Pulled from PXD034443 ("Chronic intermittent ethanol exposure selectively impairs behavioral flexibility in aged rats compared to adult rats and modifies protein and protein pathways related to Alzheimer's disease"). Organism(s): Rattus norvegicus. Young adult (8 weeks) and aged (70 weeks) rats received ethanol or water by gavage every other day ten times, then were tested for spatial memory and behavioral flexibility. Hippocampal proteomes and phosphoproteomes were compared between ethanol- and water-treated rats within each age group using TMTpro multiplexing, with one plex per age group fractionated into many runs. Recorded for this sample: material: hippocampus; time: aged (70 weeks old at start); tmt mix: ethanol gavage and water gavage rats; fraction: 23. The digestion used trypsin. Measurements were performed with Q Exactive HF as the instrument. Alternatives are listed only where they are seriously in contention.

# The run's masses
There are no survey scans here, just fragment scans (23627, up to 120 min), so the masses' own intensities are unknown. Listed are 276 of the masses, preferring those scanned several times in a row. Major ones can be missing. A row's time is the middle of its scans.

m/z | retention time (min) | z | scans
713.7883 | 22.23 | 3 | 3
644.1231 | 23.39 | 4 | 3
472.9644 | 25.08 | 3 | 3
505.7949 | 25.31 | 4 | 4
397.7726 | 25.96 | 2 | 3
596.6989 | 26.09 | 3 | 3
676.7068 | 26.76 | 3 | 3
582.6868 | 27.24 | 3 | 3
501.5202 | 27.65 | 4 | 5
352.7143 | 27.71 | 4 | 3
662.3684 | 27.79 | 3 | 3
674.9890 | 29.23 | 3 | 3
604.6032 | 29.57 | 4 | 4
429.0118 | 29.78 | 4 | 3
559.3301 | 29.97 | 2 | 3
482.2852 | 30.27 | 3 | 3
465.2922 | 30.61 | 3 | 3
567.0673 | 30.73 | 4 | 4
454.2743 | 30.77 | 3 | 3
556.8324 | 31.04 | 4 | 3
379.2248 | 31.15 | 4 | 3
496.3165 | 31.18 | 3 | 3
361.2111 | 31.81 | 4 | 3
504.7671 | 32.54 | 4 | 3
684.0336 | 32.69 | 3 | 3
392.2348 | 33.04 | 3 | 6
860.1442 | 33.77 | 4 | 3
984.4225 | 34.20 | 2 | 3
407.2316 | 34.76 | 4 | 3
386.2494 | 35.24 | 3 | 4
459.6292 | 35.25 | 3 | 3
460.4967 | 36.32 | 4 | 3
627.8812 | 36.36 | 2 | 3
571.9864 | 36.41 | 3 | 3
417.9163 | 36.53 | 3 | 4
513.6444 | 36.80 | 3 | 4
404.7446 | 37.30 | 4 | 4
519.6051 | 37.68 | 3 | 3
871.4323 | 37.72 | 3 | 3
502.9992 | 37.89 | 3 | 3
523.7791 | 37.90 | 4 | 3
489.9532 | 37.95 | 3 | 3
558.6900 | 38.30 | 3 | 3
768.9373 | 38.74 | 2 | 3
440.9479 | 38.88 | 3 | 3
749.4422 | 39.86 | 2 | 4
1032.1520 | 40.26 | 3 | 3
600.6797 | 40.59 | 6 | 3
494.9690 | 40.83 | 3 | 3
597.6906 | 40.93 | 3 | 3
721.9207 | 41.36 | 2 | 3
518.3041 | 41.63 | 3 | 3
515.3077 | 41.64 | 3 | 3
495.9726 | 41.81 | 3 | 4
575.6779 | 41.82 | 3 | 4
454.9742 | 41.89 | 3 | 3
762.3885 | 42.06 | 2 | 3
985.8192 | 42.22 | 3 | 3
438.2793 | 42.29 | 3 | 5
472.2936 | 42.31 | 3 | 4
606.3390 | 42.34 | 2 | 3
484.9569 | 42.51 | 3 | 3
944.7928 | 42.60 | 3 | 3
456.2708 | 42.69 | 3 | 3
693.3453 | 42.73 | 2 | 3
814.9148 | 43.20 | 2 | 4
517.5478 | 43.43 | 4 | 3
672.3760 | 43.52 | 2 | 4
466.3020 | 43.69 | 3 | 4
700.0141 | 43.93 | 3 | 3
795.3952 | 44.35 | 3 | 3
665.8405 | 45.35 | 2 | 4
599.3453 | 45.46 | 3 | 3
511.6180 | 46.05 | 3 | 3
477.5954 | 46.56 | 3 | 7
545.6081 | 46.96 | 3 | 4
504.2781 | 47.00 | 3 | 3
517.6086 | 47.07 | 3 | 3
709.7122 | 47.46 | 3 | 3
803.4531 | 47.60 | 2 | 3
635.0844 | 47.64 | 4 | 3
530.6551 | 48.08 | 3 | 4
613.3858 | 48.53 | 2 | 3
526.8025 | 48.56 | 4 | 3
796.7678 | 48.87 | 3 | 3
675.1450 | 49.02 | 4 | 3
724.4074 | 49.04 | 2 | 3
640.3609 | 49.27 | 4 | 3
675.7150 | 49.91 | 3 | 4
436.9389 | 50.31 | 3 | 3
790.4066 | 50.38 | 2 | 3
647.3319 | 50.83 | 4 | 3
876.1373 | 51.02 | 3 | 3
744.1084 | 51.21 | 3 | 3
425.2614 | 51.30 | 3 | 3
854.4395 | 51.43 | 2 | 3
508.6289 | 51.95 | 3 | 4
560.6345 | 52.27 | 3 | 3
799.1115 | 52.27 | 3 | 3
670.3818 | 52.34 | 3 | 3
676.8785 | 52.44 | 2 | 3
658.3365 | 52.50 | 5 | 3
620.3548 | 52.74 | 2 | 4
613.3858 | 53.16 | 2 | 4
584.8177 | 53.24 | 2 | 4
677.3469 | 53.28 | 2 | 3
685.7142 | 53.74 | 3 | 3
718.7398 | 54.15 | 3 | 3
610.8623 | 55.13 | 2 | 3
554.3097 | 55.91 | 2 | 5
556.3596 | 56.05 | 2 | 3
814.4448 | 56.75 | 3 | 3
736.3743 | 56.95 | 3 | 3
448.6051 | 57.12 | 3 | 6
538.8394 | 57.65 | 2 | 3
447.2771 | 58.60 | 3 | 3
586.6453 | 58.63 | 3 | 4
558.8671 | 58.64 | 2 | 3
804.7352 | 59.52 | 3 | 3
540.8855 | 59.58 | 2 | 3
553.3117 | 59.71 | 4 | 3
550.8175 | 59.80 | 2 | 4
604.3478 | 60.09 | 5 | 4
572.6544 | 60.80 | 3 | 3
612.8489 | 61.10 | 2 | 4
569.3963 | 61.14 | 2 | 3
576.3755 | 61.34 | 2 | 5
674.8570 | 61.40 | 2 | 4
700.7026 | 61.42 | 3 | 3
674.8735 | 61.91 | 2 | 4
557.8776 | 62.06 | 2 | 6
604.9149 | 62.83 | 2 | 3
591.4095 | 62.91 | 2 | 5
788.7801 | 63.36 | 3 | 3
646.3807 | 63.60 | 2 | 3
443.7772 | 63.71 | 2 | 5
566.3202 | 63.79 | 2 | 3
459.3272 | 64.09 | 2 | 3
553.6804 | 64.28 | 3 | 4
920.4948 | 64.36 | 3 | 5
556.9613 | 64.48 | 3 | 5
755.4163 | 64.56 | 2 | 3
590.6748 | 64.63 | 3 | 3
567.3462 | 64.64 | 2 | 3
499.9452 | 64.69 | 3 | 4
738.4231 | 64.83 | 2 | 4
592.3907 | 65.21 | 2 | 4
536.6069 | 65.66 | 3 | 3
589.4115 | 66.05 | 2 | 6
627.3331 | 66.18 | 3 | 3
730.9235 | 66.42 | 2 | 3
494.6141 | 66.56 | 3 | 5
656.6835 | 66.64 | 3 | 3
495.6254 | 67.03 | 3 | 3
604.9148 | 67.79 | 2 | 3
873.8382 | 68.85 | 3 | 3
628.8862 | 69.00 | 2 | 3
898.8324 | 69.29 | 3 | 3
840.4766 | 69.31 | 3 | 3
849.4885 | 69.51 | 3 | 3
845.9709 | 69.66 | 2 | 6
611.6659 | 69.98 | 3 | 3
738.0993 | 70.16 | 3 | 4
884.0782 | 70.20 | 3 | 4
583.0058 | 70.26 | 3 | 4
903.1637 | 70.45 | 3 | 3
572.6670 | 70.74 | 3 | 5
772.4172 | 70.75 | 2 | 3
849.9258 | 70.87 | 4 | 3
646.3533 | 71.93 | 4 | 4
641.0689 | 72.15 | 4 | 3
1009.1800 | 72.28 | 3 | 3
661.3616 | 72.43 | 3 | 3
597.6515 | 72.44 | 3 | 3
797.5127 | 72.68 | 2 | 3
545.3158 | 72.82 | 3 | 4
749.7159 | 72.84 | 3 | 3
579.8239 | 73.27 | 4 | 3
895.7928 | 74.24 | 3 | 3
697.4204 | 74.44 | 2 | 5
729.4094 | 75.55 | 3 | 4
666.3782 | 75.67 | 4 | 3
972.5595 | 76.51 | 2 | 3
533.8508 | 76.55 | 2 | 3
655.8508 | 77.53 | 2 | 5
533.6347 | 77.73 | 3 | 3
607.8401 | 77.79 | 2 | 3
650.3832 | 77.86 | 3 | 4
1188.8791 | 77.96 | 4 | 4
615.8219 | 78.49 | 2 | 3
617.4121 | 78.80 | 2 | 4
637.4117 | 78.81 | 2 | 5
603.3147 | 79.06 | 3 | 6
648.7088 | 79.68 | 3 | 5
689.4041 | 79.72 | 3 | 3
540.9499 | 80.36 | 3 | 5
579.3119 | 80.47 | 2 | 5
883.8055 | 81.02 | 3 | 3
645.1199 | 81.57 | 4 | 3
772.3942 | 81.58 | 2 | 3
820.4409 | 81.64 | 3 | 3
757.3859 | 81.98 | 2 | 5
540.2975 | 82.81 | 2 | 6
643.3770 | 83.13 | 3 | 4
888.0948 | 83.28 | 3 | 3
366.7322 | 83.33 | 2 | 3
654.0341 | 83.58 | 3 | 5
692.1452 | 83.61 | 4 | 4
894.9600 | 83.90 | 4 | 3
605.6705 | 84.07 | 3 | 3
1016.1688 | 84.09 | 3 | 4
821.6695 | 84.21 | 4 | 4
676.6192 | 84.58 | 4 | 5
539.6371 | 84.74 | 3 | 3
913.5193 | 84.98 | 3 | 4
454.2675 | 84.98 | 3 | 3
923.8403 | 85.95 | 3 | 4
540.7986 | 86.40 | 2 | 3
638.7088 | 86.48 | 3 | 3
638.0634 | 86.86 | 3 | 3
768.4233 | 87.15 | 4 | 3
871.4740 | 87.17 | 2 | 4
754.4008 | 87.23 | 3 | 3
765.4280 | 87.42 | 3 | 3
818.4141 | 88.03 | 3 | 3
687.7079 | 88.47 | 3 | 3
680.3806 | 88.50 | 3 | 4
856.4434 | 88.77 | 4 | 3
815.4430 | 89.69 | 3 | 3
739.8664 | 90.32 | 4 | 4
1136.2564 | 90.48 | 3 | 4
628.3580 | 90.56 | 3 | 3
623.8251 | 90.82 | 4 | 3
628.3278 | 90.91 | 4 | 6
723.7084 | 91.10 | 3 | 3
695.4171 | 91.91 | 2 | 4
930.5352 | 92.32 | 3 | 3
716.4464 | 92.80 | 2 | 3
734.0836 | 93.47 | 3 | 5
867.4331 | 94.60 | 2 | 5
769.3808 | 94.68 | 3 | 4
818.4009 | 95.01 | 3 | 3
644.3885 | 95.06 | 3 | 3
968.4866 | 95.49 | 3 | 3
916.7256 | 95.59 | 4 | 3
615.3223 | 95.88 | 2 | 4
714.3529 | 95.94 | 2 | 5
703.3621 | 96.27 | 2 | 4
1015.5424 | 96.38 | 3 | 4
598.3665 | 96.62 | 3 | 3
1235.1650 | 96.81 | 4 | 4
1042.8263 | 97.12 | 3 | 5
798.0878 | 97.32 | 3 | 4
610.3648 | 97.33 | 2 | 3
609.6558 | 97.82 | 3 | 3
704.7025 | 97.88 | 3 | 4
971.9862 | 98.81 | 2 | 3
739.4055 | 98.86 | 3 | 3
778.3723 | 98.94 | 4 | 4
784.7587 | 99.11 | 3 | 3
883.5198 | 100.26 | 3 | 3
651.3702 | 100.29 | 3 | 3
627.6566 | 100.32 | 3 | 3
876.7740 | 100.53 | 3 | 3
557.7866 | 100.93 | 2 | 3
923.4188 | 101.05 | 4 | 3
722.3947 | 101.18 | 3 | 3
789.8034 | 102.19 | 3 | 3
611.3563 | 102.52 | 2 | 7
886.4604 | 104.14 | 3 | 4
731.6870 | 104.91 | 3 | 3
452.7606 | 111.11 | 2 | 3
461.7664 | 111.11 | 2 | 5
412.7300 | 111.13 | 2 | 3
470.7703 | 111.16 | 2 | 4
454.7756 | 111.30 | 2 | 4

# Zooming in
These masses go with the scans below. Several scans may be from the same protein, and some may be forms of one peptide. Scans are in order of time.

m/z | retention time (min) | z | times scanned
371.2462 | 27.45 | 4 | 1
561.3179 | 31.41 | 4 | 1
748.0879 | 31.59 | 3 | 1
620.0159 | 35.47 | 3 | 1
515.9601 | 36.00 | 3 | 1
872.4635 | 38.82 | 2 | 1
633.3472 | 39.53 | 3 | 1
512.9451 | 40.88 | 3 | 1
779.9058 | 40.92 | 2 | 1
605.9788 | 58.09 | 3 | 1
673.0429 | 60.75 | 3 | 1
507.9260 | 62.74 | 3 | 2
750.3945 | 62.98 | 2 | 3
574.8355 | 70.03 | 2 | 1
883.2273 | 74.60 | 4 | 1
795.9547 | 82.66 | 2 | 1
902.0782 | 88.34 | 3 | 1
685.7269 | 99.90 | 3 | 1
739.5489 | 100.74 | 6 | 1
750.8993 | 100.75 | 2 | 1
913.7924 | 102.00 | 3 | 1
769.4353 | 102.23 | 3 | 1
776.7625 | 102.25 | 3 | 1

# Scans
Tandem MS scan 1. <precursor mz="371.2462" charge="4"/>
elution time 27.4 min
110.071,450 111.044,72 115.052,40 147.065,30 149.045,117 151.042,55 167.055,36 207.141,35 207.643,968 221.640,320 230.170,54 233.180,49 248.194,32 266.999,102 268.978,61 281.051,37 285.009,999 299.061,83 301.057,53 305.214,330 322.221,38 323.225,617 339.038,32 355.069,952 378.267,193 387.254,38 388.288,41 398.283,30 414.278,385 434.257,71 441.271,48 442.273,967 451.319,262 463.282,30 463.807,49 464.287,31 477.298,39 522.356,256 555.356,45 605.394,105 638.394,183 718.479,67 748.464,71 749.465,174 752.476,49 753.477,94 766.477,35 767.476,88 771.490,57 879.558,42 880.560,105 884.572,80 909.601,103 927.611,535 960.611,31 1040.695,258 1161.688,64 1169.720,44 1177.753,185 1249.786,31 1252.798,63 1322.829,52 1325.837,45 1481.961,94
Candidates, best first: unidentified

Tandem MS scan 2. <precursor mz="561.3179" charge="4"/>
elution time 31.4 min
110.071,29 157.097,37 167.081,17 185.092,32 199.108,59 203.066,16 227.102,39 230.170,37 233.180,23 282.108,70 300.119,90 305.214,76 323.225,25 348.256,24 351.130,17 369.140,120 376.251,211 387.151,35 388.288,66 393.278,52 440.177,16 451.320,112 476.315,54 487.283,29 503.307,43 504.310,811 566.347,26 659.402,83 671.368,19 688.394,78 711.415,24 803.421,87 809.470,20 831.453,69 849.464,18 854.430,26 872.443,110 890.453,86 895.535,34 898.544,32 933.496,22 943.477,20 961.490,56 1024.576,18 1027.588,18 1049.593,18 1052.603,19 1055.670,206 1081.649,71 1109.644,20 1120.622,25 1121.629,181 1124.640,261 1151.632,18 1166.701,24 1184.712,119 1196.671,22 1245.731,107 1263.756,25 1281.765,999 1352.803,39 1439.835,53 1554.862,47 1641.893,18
Candidates, best first:
1. (tmtpro)-AQPSDSAPEK(tmtpro)GN(deam)K(tmtpro) | 0.98
Protein: Myc box-dependent-interacting protein 1 (Bin1, O08839)
Annotated peaks: y(6) at 1281.765, b(2) at 504.310, b(1) at 376.251, y(4) at 1055.670, precursor++ at 1121.629, y(5) at 1184.712, y(1) at 451.320, b(6)-H2O at 872.443, int. PSD at 300.119, b(5) at 803.421, b(6) at 890.453, int. PEK(tmtpro) at 659.402, b(4) at 688.394, intact tag at 305.214, int. PSD-H2O at 282.108, int. PEK(tmtpro)GN(deam) at 831.453, int. PE-CO at 199.108, b(7) at 961.490, a(2) at 476.315, y(8) at 1439.835, y(9) at 1554.862, y(7) at 1352.803, int. PE at 227.102, int. PS-CO at 157.097, int. PSDS at 387.151, int. PS at 185.092, b(2)-NH3 at 487.283, y(2) at 566.347, y(6)-H2O at 1263.756, y(5)-H2O at 1166.701, y(8)-H2O++ at 711.415, a(1) at 348.256, a(7) at 933.496, b(7)-H2O at 943.477, b(4)-NH3 at 671.368, y(10) at 1641.893, int. PS-H2O at 167.081, int. SD at 203.066

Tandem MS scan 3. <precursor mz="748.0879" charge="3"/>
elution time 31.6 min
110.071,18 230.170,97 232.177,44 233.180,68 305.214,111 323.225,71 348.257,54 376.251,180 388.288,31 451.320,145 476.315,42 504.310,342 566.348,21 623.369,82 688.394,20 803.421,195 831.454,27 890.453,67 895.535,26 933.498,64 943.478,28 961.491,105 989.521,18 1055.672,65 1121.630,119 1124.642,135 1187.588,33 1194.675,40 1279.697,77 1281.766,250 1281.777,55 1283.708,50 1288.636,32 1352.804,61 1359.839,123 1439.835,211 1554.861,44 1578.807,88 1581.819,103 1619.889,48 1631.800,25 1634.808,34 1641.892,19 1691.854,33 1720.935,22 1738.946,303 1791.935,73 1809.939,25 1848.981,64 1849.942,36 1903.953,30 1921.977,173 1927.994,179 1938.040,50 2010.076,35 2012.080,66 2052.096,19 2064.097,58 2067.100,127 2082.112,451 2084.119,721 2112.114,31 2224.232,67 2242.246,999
Same neutral mass as scan 2, in a different charge state and at about the same time. Shared peaks include scan 2's y(1), y(2), y(4), y(6), y(7), y(8), y(9) and y(10).
Candidates, best first:
1. (tmtpro)-AQPSDSAPEK(tmtpro)GN(deam)K(tmtpro) | 0.99
Protein: Myc box-dependent-interacting protein 1 (Bin1, O08839)
Annotated peaks: precursor at 2242.246, b(2) at 504.310, y(11) at 1738.946, y(6) at 1281.766, y(8) at 1439.835, b(5) at 803.421, b(1) at 376.251, y(1) at 451.320, precursor++ at 1121.630, intact tag at 305.214, b(7) at 961.491, y(3) at 623.369, b(12) at 1791.935, b(6) at 890.453, y(4) at 1055.672, y(12)-H2O at 1848.981, a(7) at 933.498, y(7) at 1352.804, a(1) at 348.257, b(10) at 1619.889, y(9) at 1554.861, a(2) at 476.315, b(9) at 1187.588, b(7)-H2O at 943.478, int. PEK(tmtpro)GN(deam) at 831.454, y(11)-H2O at 1720.935, y(2) at 566.348, b(4) at 688.394, y(10) at 1641.892

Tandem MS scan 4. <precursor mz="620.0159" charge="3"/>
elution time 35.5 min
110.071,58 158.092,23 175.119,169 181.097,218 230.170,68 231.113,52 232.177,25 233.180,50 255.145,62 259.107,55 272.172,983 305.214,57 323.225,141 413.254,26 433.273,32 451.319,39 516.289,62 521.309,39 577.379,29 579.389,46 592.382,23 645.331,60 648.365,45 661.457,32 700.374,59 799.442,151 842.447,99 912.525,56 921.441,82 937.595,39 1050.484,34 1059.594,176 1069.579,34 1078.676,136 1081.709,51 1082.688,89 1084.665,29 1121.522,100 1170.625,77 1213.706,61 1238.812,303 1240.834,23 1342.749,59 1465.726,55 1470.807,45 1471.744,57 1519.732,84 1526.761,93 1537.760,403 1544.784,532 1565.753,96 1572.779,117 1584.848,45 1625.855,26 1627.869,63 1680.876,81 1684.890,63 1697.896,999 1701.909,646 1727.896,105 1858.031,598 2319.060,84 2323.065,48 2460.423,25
Candidates, best first:
1. (tmtpro)-K(tmtpro)AEFEEQNVR | 0.90
Protein: CGG triplet repeat binding protein 1 (Cggbp1, D4ADB4)
Annotated peaks: precursor at 1858.031, y(1) at 175.119, y(9) at 1121.522, y(7) at 921.441, y(4) at 516.289, b(5) at 1213.706, y(5) at 645.331, b(6) at 1342.749, intact tag at 305.214, b(7) at 1470.807, b(8) at 1584.848, b(3) at 937.595, y(8) at 1050.484, b(4) at 1084.665, y(1)-NH3 at 158.092

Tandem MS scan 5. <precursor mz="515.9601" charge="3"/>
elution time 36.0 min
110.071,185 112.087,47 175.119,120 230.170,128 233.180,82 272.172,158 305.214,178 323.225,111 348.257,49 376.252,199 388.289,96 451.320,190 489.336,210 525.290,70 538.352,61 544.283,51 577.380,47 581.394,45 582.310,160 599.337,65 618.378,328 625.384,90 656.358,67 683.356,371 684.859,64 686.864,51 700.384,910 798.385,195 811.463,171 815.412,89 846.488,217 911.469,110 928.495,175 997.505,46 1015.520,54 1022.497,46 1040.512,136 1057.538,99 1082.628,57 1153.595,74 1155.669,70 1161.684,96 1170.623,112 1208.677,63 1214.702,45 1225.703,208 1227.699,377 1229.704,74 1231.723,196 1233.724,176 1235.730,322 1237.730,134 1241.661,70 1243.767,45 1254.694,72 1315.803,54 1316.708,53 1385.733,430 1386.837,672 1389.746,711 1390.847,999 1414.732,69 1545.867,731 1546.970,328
Candidates, best first:
1. (tmtpro)-AIELDTGNRPR | 0.99
Protein: VPS9 domain containing 1 (Vps9d1, A0A8J8XTW6)
Annotated peaks: y(6) at 700.384, precursor at 1545.867, y(6)-NH3 at 683.356, b(3) at 618.378, b(5) at 846.488, b(2) at 489.336, b(1) at 376.252, y(7)-NH3 at 798.385, intact tag at 305.214, y(8) at 928.495, y(5)-NH3 at 582.310, y(2) at 272.172, y(9)-NH3 at 1040.512, y(1) at 175.119, y(10) at 1170.623, y(8)-NH3 at 911.469, y(9) at 1057.538, y(7) at 815.412, y(10)-NH3 at 1153.595, y(4)-NH3 at 525.290, y(5) at 599.337, a(1) at 348.257, imm(R-NH3) at 112.087

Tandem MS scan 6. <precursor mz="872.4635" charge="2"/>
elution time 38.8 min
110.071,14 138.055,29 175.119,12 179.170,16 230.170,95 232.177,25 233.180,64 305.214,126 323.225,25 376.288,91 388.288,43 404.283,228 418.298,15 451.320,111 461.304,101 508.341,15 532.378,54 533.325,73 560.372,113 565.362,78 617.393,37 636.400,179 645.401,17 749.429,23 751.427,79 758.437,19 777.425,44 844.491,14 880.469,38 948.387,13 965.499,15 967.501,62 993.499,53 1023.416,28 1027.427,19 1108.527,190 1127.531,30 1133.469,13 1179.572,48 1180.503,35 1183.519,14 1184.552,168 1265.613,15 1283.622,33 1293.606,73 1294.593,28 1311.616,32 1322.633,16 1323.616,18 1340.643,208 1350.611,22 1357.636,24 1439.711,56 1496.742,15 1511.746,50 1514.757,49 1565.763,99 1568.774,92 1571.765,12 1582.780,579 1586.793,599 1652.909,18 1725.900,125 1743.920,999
Candidates, best first:
1. (tmtpro)-VGVGC(cam)SEDANK(tmtpro) | 0.99
Protein: Exonuclease 3'-5' domain-containing protein 2 (Exd2, B2GUW4)
Annotated peaks: precursor at 1743.920, b(1) at 404.283, y(10) at 1340.643, b(8) at 1108.527, y(3) at 636.400, y(8) at 1184.552, intact tag at 305.214, b(3) at 560.372, y(1) at 451.320, b(2) at 461.304, a(1) at 376.288, y(4) at 751.427, y(2) at 565.362, b(10) at 1293.606, y(6) at 967.501, a(3) at 532.378, b(7) at 993.499, b(9) at 1179.572, b(5) at 777.425, y(5) at 880.469, b(4) at 617.393, y(9) at 1283.622, y(7) at 1127.531, a(5) at 749.429, y(10)-NH3 at 1323.616, y(10)-H2O at 1322.633, a(7) at 965.499, y(9)-H2O at 1265.613

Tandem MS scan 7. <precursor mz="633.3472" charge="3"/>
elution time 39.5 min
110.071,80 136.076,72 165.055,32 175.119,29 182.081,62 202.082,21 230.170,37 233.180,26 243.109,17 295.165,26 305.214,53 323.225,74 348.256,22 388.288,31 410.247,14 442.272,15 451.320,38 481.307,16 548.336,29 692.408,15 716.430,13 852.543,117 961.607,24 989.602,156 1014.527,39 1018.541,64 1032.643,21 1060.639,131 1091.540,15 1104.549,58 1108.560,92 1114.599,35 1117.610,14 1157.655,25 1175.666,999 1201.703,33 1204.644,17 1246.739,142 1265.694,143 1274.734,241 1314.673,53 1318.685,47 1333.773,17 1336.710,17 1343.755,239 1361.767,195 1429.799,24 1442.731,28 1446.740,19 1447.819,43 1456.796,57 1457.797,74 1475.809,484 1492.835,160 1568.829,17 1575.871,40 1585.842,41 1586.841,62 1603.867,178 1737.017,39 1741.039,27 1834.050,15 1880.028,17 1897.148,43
Candidates, best first:
1. (tmtpro)-K(tmtpro)DHADVSNQLY | 0.99
Protein: V-type proton ATPase subunit B, brain isoform (Atp6v1b2, P62815)
Annotated peaks: b(5) at 1175.666, b(8) at 1475.809, b(6) at 1274.734, b(7)-H2O at 1343.755, b(7) at 1361.767, b(9) at 1603.867, b(3) at 989.602, a(6) at 1246.739, b(4) at 1060.639, b(2) at 852.543, imm(H) at 110.071, b(8)-H2O at 1457.797, imm(Y) at 136.076, y(1) at 182.081, b(9)-NH3 at 1586.841, intact tag at 305.214, a(8) at 1447.819, a(9) at 1575.871, y(2) at 295.165, b(5)-H2O at 1157.655, a(3) at 961.607, int. SN at 202.082, a(4) at 1032.643, int. NQ at 243.109, a(7) at 1333.773

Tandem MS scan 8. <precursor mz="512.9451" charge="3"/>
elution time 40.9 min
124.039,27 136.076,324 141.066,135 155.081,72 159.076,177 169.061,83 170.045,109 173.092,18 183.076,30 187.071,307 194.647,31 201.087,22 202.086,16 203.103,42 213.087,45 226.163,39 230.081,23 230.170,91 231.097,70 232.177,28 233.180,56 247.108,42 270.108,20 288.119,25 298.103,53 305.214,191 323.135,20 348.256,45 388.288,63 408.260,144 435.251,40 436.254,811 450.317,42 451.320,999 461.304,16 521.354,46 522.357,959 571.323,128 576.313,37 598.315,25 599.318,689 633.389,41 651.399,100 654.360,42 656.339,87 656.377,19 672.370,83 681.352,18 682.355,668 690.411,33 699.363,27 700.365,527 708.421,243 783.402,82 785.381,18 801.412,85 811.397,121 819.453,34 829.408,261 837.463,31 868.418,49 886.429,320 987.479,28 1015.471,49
Candidates, best first:
1. (tmtpro)-MYTEGEAK(tmtpro) | 0.99
Protein: Acylphosphatase-2 (Acyp2, P35745)
Annotated peaks: y(1) at 451.320, y(2) at 522.357, b(1) at 436.254, b(2) at 599.318, b(3)-H2O at 682.355, b(3) at 700.365, imm(Y) at 136.076, b(5) at 886.429, int. EG at 187.071, b(4) at 829.408, y(4) at 708.421, intact tag at 305.214, int. EG-CO at 159.076, a(1) at 408.260, a(2) at 571.323, b(4)-H2O at 811.397, y(3) at 651.399, a(4) at 801.412, int. EG-H2O at 169.061, a(3) at 672.370, int. TE at 231.097, b(6) at 1015.471, b(5)-H2O at 868.418, int. TE-H2O at 213.087, int. TE-CO at 203.103, y(3)-H2O at 633.389, y(1)++ at 226.163, y(5)-H2O at 819.453, y(4)-H2O at 690.411, y(5) at 837.463, int. EA-H2O at 183.076, a(6) at 987.479, int. TEG at 288.119, int. EA at 201.087, int. TEG-H2O at 270.108, int. EA-CO at 173.092

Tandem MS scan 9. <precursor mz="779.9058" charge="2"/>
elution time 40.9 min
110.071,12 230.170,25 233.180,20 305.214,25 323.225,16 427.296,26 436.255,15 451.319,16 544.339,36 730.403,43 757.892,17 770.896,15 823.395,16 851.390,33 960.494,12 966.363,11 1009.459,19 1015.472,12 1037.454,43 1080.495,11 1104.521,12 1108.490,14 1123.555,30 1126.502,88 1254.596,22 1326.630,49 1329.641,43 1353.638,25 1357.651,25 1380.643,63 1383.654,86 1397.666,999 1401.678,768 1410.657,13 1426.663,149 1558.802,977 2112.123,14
Candidates, best first:
1. (tmtpro)-MYTEGEAK(tmtpro) plus a sodium ion in place of a proton (+21.982 Da), site not determined | 0.40
Protein: Acylphosphatase-2 (Acyp2, P35745), if the peptide is right
Annotated peaks: precursor at 1558.802, y(4) at 730.403, b(6) at 1037.454, y(7) at 1123.555, intact tag at 305.214, a(6) at 1009.459, y(1) at 451.319, b(1) at 436.255, precursor-H2O++ at 770.896, b(7) at 1108.490, y(6) at 960.494, a(7) at 1080.495

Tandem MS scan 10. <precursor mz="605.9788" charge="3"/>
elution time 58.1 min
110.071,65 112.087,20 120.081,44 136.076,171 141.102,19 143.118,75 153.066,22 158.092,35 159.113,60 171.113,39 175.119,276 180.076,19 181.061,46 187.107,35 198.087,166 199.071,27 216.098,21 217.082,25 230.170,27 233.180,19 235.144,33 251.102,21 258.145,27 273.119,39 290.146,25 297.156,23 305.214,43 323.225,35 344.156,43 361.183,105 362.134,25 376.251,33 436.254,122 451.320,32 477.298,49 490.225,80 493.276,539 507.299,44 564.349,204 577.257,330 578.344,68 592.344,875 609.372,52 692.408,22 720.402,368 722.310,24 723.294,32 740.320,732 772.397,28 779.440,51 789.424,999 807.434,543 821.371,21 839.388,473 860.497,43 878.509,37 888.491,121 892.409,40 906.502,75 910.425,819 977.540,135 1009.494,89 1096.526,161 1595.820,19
Candidates, best first:
1. (tmtpro)-MGVQSVAVYSEADR | 0.99
Protein: Methylcrotonoyl-CoA carboxylase subunit alpha, mitochondrial (Mccc1, Q5I0C3)
Annotated peaks: b(5)-H2O at 789.424, b(3) at 592.344, y(8) at 910.425, y(6) at 740.320, b(5) at 807.434, b(2) at 493.276, y(7) at 839.388, b(4) at 720.402, y(5) at 577.257, y(1) at 175.119, a(3) at 564.349, imm(Y) at 136.076, int. QS-H2O at 198.087, y(10) at 1096.526, b(7) at 977.540, b(1) at 436.254, b(6)-H2O at 888.491, y(3) at 361.183, y(9) at 1009.494, y(4) at 490.225, int. VA-CO at 143.118, b(6) at 906.502, int. SV-CO at 159.113, a(5) at 779.440, y(3)-NH3 at 344.156, intact tag at 305.214, y(8)-H2O at 892.409, y(2)-NH3 at 273.119, int. VA at 171.113, a(6) at 878.509, int. SV at 187.107, y(1)-NH3 at 158.092, y(6)-NH3 at 723.294, int. SVA at 258.145, int. SE-H2O at 199.071, y(2) at 290.146, int. SE at 217.082, y(6)-H2O at 722.310, a(4) at 692.408, int. YS at 251.102, y(7)-H2O at 821.371, int. QS at 216.098, imm(R-NH3) at 112.087

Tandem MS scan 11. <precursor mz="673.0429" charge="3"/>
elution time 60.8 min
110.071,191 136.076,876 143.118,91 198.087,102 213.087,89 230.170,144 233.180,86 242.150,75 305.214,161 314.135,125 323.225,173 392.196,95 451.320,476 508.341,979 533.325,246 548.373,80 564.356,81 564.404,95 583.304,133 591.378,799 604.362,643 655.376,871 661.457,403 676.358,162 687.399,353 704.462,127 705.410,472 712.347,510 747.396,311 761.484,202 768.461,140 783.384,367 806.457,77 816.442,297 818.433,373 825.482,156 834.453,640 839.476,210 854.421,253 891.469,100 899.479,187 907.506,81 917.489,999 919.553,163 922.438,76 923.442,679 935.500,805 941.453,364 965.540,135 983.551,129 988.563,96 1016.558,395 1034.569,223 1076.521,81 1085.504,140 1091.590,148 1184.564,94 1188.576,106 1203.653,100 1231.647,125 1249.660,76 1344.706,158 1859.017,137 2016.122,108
Candidates, best first:
1. (tmtpro)-DIATETVGTGIM(ox)GK(tmtpro) | 0.99
Protein: Inositol polyphosphate 5-phosphatase OCRL (Ocrl, D3ZGS3)
Annotated peaks: b(6)-H2O at 917.489, y(2) at 508.341, y(3) at 655.376, b(6) at 935.500, y(3)-CH4SO at 591.378, b(3) at 604.362, b(5) at 834.453, y(1) at 451.320, b(4) at 705.410, b(7)-H2O at 1016.558, b(4)-H2O at 687.399, b(5)-H2O at 816.442, b(2) at 533.325, b(7) at 1034.569, y(5)-CH4SO at 761.484, y(7)-CH4SO at 919.553, intact tag at 305.214, y(5) at 825.482, b(8) at 1091.590, y(4) at 768.461, y(7)-H2O at 965.540, y(7) at 983.551, y(4)-CH4SO at 704.462, b(10)-H2O at 1231.647, a(6) at 907.506, a(5) at 806.457, b(10) at 1249.660

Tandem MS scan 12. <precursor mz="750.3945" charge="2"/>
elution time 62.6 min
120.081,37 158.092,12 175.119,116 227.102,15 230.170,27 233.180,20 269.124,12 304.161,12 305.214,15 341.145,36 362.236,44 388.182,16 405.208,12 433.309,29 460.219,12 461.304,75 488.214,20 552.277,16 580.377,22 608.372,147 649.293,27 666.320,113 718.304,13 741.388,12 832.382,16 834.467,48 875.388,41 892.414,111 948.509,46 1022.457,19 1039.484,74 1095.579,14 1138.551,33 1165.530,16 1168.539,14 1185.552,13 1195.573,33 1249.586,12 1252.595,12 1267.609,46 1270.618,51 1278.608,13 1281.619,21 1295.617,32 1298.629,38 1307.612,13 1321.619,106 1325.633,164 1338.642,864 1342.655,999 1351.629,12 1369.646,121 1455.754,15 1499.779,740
Candidates, best first:
1. (tmtpro)-GVFPENFTER | 0.99
Protein: Myc box-dependent-interacting protein 1 (Bin1, O08839)
Annotated peaks: precursor at 1499.779, b(3) at 608.372, y(1) at 175.119, y(5) at 666.320, y(7) at 892.414, b(2) at 461.304, y(8) at 1039.484, b(5) at 834.467, b(6) at 948.509, b(1) at 362.236, y(7)-NH3 at 875.388, imm(F) at 120.081, int. PEN at 341.145, y(9) at 1138.551, a(2) at 433.309, y(5)-NH3 at 649.293, a(3) at 580.377, int. FPEN at 488.214, y(8)-NH3 at 1022.457, y(4) at 552.277, y(3)-NH3 at 388.182, intact tag at 305.214, b(7) at 1095.579, int. PENFTE at 718.304, y(1)-NH3 at 158.092, y(3) at 405.208, y(2) at 304.161, precursor-H2O++ at 741.388

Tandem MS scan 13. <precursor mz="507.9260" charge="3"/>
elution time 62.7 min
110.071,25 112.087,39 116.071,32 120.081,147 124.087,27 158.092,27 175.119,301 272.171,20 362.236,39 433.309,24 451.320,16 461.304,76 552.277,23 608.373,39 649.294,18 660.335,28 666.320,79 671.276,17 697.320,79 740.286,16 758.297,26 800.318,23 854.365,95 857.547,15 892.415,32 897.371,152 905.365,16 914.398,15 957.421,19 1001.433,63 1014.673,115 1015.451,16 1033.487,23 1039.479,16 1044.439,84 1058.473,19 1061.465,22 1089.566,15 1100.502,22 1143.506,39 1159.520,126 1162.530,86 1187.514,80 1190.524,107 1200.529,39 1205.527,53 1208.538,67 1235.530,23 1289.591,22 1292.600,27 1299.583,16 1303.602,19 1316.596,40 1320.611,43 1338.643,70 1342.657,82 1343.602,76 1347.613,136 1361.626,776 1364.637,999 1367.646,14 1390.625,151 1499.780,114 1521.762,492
Against scan 12, this peptide measures about 21.98 Da heavier. The peaks in common include scan 12's b(1), b(2), b(3), y(1), y(4) and y(5). Shifted by that mass: scan 12's y(7) to 914.398, y(8) to 1061.465.
Candidates, best first:
1. (tmtpro)-GVFPENFTER with a sodium ion in place of a proton (+21.982 Da); the site is not settled | 0.90
Protein: Myc box-dependent-interacting protein 1 (Bin1, O08839)
Annotated peaks: precursor at 1521.762, y(1) at 175.119, y(7)-NH3 at 897.371, imm(F) at 120.081, y(8)-NH3 at 1044.439, y(5) at 666.320, b(2) at 461.304, imm(R-NH3) at 112.087, b(3) at 608.373, y(9)-NH3 at 1143.506, b(1) at 362.236, y(1)-NH3 at 158.092, a(2) at 433.309, y(6)-NH3 at 800.318, y(4) at 552.277, y(8) at 1061.465, y(5)-NH3 at 649.294, y(7) at 914.398

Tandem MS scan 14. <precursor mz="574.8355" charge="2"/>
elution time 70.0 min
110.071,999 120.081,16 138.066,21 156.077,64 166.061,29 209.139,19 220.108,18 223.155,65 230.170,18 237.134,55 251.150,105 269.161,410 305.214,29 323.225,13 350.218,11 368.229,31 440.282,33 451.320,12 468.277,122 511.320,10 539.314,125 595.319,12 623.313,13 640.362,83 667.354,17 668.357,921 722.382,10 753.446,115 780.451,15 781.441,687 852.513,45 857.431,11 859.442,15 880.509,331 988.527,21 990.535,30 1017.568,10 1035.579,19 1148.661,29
Candidates, best first:
1. (tmtpro)-YAEIVHL | 0.99
Protein: V-type proton ATPase subunit B, brain isoform (Atp6v1b2, P62815)
Annotated peaks: imm(H) at 110.071, b(3) at 668.357, b(4) at 781.441, y(2) at 269.161, b(5) at 880.509, b(2) at 539.314, b(1) at 468.277, a(4) at 753.446, y(2)-H2O at 251.150, a(3) at 640.362, int. VH at 237.134, a(5) at 852.513, a(1) at 440.282, y(3) at 368.229, precursor at 1148.661, intact tag at 305.214, int. VH-CO at 209.139, y(3)-H2O at 350.218, b(6) at 1017.568, a(2) at 511.320

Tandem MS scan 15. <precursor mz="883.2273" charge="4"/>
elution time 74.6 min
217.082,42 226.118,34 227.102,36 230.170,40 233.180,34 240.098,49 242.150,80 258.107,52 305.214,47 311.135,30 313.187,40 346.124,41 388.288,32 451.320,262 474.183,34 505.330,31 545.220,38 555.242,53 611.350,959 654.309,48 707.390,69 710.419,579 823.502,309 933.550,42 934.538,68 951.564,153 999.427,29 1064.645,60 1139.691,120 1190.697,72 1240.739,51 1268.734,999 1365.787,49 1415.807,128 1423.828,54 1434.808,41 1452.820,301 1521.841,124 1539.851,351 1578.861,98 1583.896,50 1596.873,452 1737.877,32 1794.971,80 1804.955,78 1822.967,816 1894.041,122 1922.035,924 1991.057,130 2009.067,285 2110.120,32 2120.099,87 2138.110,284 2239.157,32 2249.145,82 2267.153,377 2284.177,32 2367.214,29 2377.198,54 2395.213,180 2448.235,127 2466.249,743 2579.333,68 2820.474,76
Candidates, best first:
1. (tmtpro)-SLSDK(tmtpro)EPSSGPEVSEEQALQLVC(cam)K(tmtpro) | 0.99
Protein: Ubiquitin conjugation factor E4 (Ube4b, A0A8I6GAW9)
Annotated peaks: b(6) at 1268.734, y(2) at 611.350, b(13) at 1922.035, b(12) at 1822.967, b(18) at 2466.249, y(3) at 710.419, b(10) at 1596.873, b(16) at 2267.153, b(9) at 1539.851, y(4) at 823.502, b(8) at 1452.820, b(14) at 2009.067, b(15) at 2138.110, y(1) at 451.320, b(17) at 2395.213, y(5) at 951.564, y(15) at 1991.057, b(18)-H2O at 2448.235, a(13) at 1894.041, b(5) at 1139.691, b(10)-H2O at 1578.861, b(15)-H2O at 2120.099, b(16)-H2O at 2249.145, int. LQ at 242.150, a(12) at 1794.971, b(12)-H2O at 1804.955, b(21) at 2820.474, b(4) at 707.390, y(5)-NH3 at 934.538, b(19) at 2579.333, y(6) at 1064.645, b(17)-H2O at 2377.198, int. PSSGPE at 555.242, int. EQ at 258.107, a(6) at 1240.739, b(7) at 1365.787, int. EQ-H2O at 240.098, intact tag at 305.214, int. SE at 217.082, int. SEE at 346.124, b(8)-H2O at 1434.808, int. QAL at 313.187, int. EP at 227.102, int. SEEQ at 474.183, a(16) at 2239.157, a(15) at 2110.120, b(2) at 505.330, a(17) at 2367.214

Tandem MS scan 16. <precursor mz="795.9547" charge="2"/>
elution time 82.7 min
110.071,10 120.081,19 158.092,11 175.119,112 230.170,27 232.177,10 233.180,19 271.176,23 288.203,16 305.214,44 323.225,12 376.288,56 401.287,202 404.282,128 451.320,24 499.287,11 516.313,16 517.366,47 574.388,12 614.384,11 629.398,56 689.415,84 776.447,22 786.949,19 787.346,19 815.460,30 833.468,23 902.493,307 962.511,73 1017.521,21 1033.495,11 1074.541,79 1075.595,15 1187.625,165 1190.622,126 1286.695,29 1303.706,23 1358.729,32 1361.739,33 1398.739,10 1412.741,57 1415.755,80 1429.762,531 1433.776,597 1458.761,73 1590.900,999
Candidates, best first:
1. (tmtpro)-VLGDSGELDILR | 0.99
Protein: Sodium channel protein type 8 subunit alpha (Scn8a, O88420)
Annotated peaks: precursor at 1590.900, y(8) at 902.493, y(3) at 401.287, y(11) at 1187.625, b(1) at 404.282, b(9) at 1190.622, y(1) at 175.119, b(4) at 689.415, y(10) at 1074.541, b(7) at 962.511, y(5) at 629.398, a(1) at 376.288, b(2) at 517.366, intact tag at 305.214, y(7) at 815.460, y(2)-NH3 at 271.176, b(6) at 833.468, b(10) at 1303.706, b(5) at 776.447, y(9) at 1017.521, precursor-H2O++ at 786.949, y(2) at 288.203, y(4) at 516.313, b(8) at 1075.595, b(3) at 574.388, y(1)-NH3 at 158.092, y(4)-NH3 at 499.287

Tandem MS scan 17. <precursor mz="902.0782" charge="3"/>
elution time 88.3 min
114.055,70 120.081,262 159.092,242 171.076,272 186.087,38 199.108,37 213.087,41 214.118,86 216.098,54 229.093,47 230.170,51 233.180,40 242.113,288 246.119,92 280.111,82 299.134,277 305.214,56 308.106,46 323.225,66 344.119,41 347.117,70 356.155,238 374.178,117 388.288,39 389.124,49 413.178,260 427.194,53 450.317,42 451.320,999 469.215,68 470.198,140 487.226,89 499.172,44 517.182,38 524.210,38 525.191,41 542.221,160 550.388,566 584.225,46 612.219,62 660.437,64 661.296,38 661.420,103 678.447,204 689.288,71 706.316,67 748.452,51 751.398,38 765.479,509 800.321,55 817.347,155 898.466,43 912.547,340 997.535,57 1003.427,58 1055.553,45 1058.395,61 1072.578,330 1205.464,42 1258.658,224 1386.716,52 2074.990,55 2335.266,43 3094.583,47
Candidates, best first:
1. (ac)-AGAGGGGC(cam)PTGGNDFQWC(cam)FSQVK(tmtpro) | 0.99
Protein: Serine/threonine-protein phosphatase 2A 55 kDa regulatory subunit B delta isoform (Ppp2r2d, P56932)
Annotated peaks: y(1) at 451.320, y(2) at 550.388, y(4) at 765.479, y(5) at 912.547, y(6) at 1072.578, b(3) at 242.113, b(4) at 299.134, b(2) at 171.076, imm(F) at 120.081, b(6) at 413.178, imm(W) at 159.092, b(5) at 356.155, y(7) at 1258.658, y(3) at 678.447, int. PTGGND at 542.221, b(7) at 470.198, y(3)-NH3 at 661.420, a(3) at 214.118, int. C(cam)F-CO at 280.111, b(1) at 114.055, int. WC(cam) at 347.117, y(3)-H2O at 660.437, b(8)-H2O at 612.219, intact tag at 305.214, y(15) at 2074.990, int. SQ at 216.098, int. PTGGN at 427.194, y(8) at 1386.716, y(4)-NH3 at 748.452, int. GGN at 229.093, int. C(cam)F at 308.106, y(6)-NH3 at 1055.553, int. GGND at 344.119, int. GAG at 186.087, int. PT at 199.108

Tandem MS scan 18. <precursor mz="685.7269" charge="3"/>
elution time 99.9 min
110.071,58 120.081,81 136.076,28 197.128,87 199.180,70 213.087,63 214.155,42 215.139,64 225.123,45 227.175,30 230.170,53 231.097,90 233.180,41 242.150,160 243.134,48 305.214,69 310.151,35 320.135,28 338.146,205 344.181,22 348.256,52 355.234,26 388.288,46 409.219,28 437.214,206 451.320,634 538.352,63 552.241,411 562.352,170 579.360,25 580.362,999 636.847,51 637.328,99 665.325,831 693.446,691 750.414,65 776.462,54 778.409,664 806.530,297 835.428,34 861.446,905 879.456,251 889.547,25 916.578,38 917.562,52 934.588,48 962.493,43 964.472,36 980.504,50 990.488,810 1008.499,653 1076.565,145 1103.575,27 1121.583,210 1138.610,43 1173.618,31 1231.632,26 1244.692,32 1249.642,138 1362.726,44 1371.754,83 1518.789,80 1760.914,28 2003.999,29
Candidates, best first:
1. (ac)-ASHVDLLTELQLLEK(tmtpro) | 0.99
Protein: Protein phosphatase 1 regulatory inhibitor subunit 16B (Ppp1r16b, D4AA72)
Annotated peaks: y(2) at 580.362, b(8)-H2O at 861.446, b(6) at 665.325, b(9)-H2O at 990.488, y(3) at 693.446, b(7) at 778.409, b(9) at 1008.499, y(1) at 451.320, b(5) at 552.241, y(4) at 806.530, b(8) at 879.456, b(10) at 1121.583, b(4) at 437.214, b(3) at 338.146, y(2)-H2O at 562.352, int. LQ at 242.150, b(11) at 1249.642, a(6) at 637.328, int. TE at 231.097, int. LT-H2O at 197.128, int. LL-CO at 199.180, intact tag at 305.214, a(7) at 750.414, int. LT at 215.139, int. TE-H2O at 213.087, imm(H) at 110.071, y(5)-NH3 at 917.562, a(9) at 980.504, int. EL at 243.134, y(5) at 934.588, int. EL-H2O at 225.123, b(12) at 1362.726, int. LQ-CO at 214.155, y(5)-H2O at 916.578, a(3) at 310.151, int. LL at 227.175, a(4) at 409.219, b(3)-H2O at 320.135, b(10)-H2O at 1103.575, int. LQL at 355.234, b(11)-H2O at 1231.632, int. LTE at 344.181

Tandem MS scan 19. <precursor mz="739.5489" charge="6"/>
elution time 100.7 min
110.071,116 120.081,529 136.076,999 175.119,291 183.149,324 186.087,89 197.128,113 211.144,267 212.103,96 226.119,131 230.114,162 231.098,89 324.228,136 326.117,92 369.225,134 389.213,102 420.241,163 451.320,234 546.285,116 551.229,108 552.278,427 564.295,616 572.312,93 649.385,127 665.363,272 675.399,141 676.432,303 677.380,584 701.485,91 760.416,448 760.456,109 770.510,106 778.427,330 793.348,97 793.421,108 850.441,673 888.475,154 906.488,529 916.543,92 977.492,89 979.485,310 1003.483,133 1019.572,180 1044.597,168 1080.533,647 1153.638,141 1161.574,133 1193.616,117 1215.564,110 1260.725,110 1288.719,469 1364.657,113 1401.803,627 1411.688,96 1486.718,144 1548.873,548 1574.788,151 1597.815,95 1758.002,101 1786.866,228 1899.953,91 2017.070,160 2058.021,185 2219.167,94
Candidates, best first:
1. (tmtpro)-N(deam)GSITQIPILTM(ox)PNDDITHPIPDLTGYITEGQIYVDR | 0.55
2. (tmtpro)-N(deam)GSITQIP(ox)ILTMPNDDITHPIPDLTGYITEGQIYVDR | 0.10
3. (tmtpro)-N(deam)GSITQIPILTMP(ox)NDDITHPIPDLTGYITEGQIYVDR | 0.05
4. (tmtpro)-N(deam)GSITQIPILTMPNDDITHP(ox)IPDLTGYITEGQIYVDR | 0.05
Protein: V-type proton ATPase subunit B, brain isoform (Atp6v1b2, P62815), if the peptide is right
Annotated peaks for the first candidate: imm(Y) at 136.076, y(7) at 850.441, y(9) at 1080.533, b(3) at 564.295, b(4) at 677.380, b(6) at 906.488, b(5)-H2O at 760.416, y(4) at 552.278, b(5) at 778.427, int. IP-CO at 183.149, y(8) at 979.485, y(1) at 175.119, y(5) at 665.363, int. IP at 211.144, b(7) at 1019.572, b(1) at 420.241, int. TQ at 230.114, b(6)-H2O at 888.475, int. IPI at 324.228, a(4) at 649.385, y(10) at 1193.616, imm(H) at 110.071, b(3)-H2O at 546.285, y(24)-NH3++ at 1364.657, y(6) at 793.421, y(3) at 389.213, int. PN at 212.103, int. PILTM(ox) at 572.312, int. GQ at 186.087, int. TE at 231.098

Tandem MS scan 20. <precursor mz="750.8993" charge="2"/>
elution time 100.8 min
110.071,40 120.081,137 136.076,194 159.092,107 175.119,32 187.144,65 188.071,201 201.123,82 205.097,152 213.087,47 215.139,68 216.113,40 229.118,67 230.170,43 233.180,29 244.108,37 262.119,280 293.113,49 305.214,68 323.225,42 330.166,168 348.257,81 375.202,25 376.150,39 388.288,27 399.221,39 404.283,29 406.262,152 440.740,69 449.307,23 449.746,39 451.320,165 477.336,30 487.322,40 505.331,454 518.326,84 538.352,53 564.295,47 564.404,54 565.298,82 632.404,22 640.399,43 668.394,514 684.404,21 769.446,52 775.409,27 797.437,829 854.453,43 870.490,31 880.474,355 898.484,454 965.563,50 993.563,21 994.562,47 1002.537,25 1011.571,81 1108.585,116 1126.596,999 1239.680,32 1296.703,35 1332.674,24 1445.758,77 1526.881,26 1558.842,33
Candidates, best first:
1. (tmtpro)-TVYETLDIGW | 0.99
Protein: V-type proton ATPase subunit B, brain isoform (Atp6v1b2, P62815)
Annotated peaks: b(7) at 1126.596, b(4) at 797.437, b(3) at 668.394, b(2) at 505.331, b(5) at 898.484, b(5)-H2O at 880.474, y(2) at 262.119, imm(Y) at 136.076, int. TLD at 330.166, y(1) at 205.097, b(1) at 406.262, b(7)-H2O at 1108.585, imm(W) at 159.092, int. LD-CO at 201.123, b(6) at 1011.571, int. TL at 215.139, intact tag at 305.214, int. LD at 229.118, int. TL-CO at 187.144, a(4) at 769.446, int. YE at 293.113, a(3) at 640.399, b(2)-H2O at 487.322, int. LDIG at 399.221, y(2)-H2O at 244.108, b(9) at 1296.703, b(8) at 1239.680, a(5) at 870.490, a(2) at 477.336, y(3) at 375.202, b(6)-H2O at 993.563

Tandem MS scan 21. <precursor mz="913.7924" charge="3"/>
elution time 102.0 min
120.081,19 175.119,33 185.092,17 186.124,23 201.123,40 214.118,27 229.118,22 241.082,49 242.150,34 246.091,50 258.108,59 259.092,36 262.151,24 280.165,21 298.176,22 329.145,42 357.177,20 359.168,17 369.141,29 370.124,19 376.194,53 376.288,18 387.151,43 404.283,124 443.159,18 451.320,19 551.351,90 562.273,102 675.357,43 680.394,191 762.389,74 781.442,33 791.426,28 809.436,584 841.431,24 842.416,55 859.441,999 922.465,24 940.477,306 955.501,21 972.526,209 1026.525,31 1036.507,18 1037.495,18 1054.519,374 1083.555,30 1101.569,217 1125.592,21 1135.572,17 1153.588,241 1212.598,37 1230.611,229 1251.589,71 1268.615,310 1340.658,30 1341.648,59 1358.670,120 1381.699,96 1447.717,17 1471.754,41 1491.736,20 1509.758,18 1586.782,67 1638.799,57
Candidates, best first:
1. (tmtpro)-VFEEMNVDLQEELPSLWNSR | 0.99
Protein: Myc box-dependent-interacting protein 1 (Bin1, O08839)
Annotated peaks: y(7) at 859.441, b(4) at 809.436, b(6) at 1054.519, b(8) at 1268.615, b(5) at 940.477, b(7) at 1153.588, y(10) at 1230.611, y(9) at 1101.569, y(8) at 972.526, b(3) at 680.394, b(1) at 404.283, y(11) at 1358.670, y(4) at 562.273, b(9) at 1381.699, b(2) at 551.351, y(6) at 762.389, b(8)-NH3 at 1251.589, y(13) at 1586.782, y(11)-NH3 at 1341.648, int. QE at 258.108, b(11) at 1638.799, y(7)-NH3 at 842.416, y(3) at 376.194, int. MN at 246.091, int. EE-H2O at 241.082, int. QEE at 387.151, y(5) at 675.357, int. NVD at 329.145, y(12) at 1471.754, int. SL at 201.123, y(10)-H2O at 1212.598, int. EE at 259.092, int. LQ at 242.150, y(1) at 175.119, a(4) at 781.442, a(6) at 1026.525, y(9)-H2O at 1083.555, y(11)-H2O at 1340.658, int. QEE-H2O at 369.141, b(4)-H2O at 791.426, int. NV at 214.118, b(5)-H2O at 922.465, y(2) at 262.151, y(7)-H2O at 841.431, int. NV-CO at 186.124, int. DL at 229.118, int. LPS at 298.176, int. LPS-H2O at 280.165, y(8)-NH3 at 955.501, a(7) at 1125.592, int. DLQ at 357.177, b(10)-H2O at 1491.736, imm(F) at 120.081, a(1) at 376.288, b(6)-NH3 at 1037.495, b(10) at 1509.758, b(6)-H2O at 1036.507, y(3)-NH3 at 359.168, b(7)-H2O at 1135.572, int. PS at 185.092

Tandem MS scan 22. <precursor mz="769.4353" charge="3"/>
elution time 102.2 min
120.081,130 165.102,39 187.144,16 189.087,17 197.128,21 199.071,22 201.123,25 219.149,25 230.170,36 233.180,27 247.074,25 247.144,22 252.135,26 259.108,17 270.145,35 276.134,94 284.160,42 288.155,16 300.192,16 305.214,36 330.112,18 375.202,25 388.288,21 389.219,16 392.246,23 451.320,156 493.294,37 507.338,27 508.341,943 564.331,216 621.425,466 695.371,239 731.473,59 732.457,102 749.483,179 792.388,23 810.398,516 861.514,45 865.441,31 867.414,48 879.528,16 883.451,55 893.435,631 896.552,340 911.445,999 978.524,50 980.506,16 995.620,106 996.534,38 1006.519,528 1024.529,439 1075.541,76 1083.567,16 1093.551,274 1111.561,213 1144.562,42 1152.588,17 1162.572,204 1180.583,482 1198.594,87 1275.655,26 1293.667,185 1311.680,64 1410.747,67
Candidates, best first:
1. (tmtpro)-STAMDTLSSLVFQLGK(tmtpro) | 0.99
Protein: Serine/threonine-protein kinase mTOR (Mtor, P42346)
Annotated peaks: b(6) at 911.445, y(2) at 508.341, b(6)-H2O at 893.435, b(7)-H2O at 1006.519, b(5) at 810.398, b(9)-H2O at 1180.583, y(3) at 621.425, b(7) at 1024.529, y(5) at 896.552, b(8)-H2O at 1093.551, b(4) at 695.371, b(3) at 564.331, b(8) at 1111.561, b(10)-H2O at 1293.667, y(4) at 749.483, y(1) at 451.320, imm(F) at 120.081, y(6) at 995.620, y(4)-NH3 at 732.457, int. FQ at 276.134, b(9) at 1198.594, b(11) at 1410.747, b(10) at 1311.680, y(4)-H2O at 731.473, a(6) at 883.451, a(7) at 996.534, b(2) at 493.294, intact tag at 305.214, int. LSS-H2O at 270.145, int. LS at 201.123, int. VF-CO at 219.149, int. VFQ at 375.202, int. MD at 247.074, b(1) at 392.246, b(5)-H2O at 792.388, int. VF at 247.144, a(8) at 1083.567, int. SLV at 300.192, int. LSS at 288.155, int. FQL at 389.219, y(5)-NH3 at 879.528

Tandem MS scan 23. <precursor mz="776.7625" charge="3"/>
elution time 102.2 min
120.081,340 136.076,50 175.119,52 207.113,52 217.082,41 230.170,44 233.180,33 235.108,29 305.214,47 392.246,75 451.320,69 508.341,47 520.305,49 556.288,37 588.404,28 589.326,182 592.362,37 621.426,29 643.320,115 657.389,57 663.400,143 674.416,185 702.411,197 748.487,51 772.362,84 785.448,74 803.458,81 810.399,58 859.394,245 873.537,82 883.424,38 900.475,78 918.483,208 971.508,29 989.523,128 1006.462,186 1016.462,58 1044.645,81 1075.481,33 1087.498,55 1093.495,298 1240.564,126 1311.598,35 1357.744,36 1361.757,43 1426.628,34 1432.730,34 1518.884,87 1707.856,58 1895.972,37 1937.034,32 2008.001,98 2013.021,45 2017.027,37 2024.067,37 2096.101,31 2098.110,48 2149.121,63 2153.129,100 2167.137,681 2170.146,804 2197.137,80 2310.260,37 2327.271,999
Candidates, best first: unknown

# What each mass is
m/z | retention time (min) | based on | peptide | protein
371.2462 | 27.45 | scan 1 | unassigned | -
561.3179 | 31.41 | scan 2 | (tmtpro)-AQPSDSAPEK(tmtpro)GN(deam)K(tmtpro) | Bin1
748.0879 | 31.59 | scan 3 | (tmtpro)-AQPSDSAPEK(tmtpro)GN(deam)K(tmtpro) | Bin1
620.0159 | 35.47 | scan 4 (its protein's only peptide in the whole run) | (tmtpro)-K(tmtpro)AEFEEQNVR | Cggbp1 (rests on one peptide)
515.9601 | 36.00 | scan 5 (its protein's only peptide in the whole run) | (tmtpro)-AIELDTGNRPR | Vps9d1 (rests on one peptide)
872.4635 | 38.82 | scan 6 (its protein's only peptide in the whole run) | (tmtpro)-VGVGC(cam)SEDANK(tmtpro) | Exd2 (rests on one peptide)
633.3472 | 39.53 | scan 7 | (tmtpro)-K(tmtpro)DHADVSNQLY | Atp6v1b2
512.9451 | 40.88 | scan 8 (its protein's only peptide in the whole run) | (tmtpro)-MYTEGEAK(tmtpro) | Acyp2 (rests on one peptide)
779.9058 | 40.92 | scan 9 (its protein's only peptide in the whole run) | (tmtpro)-MYTEGEAK(tmtpro) with a sodium ion in place of a proton (+21.982 Da); the site is not settled (only a guess) | Acyp2, if the peptide is right (rests on one peptide)
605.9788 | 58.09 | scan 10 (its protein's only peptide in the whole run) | (tmtpro)-MGVQSVAVYSEADR | Mccc1 (rests on one peptide)
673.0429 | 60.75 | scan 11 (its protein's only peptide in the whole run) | (tmtpro)-DIATETVGTGIM(ox)GK(tmtpro) | Ocrl (rests on one peptide)
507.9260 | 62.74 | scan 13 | (tmtpro)-GVFPENFTER with a sodium ion in place of a proton (+21.982 Da) (unlocalised) | Bin1
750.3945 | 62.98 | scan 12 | (tmtpro)-GVFPENFTER | Bin1
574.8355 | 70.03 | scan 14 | (tmtpro)-YAEIVHL | Atp6v1b2
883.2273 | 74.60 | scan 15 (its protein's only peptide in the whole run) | (tmtpro)-SLSDK(tmtpro)EPSSGPEVSEEQALQLVC(cam)K(tmtpro) | Ube4b (rests on one peptide)
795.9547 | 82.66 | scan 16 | (tmtpro)-VLGDSGELDILR | Scn8a
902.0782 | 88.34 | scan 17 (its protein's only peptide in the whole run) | (ac)-AGAGGGGC(cam)PTGGNDFQWC(cam)FSQVK(tmtpro) | Ppp2r2d (rests on one peptide)
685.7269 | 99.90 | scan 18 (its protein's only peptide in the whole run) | (ac)-ASHVDLLTELQLLEK(tmtpro) | Ppp1r16b (rests on one peptide)
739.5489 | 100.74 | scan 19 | (tmtpro)-N(deam)GSITQIPILTM(ox)PNDDITHPIPDLTGYITEGQIYVDR (uncertain) | Atp6v1b2, if the peptide is right
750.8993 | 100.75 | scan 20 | (tmtpro)-TVYETLDIGW | Atp6v1b2
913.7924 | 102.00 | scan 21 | (tmtpro)-VFEEMNVDLQEELPSLWNSR | Bin1
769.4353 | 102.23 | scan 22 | (tmtpro)-STAMDTLSSLVFQLGK(tmtpro) | Mtor
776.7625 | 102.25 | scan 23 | unassigned | -

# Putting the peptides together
- Scans 2, 3, 12, 13 and 21: 3 peptides of Myc box-dependent-interacting protein 1 (Bin1, O08839). These scans cover residues 215-234, 283-295 and 577-586 of its 588 residues.
- Scans 7, 14 and 20: 3 peptides of V-type proton ATPase subunit B, brain isoform (Atp6v1b2, P62815). These scans cover residues 68-74, 413-423 and 472-481 of its 511 residues. Scan 19 may belong here too.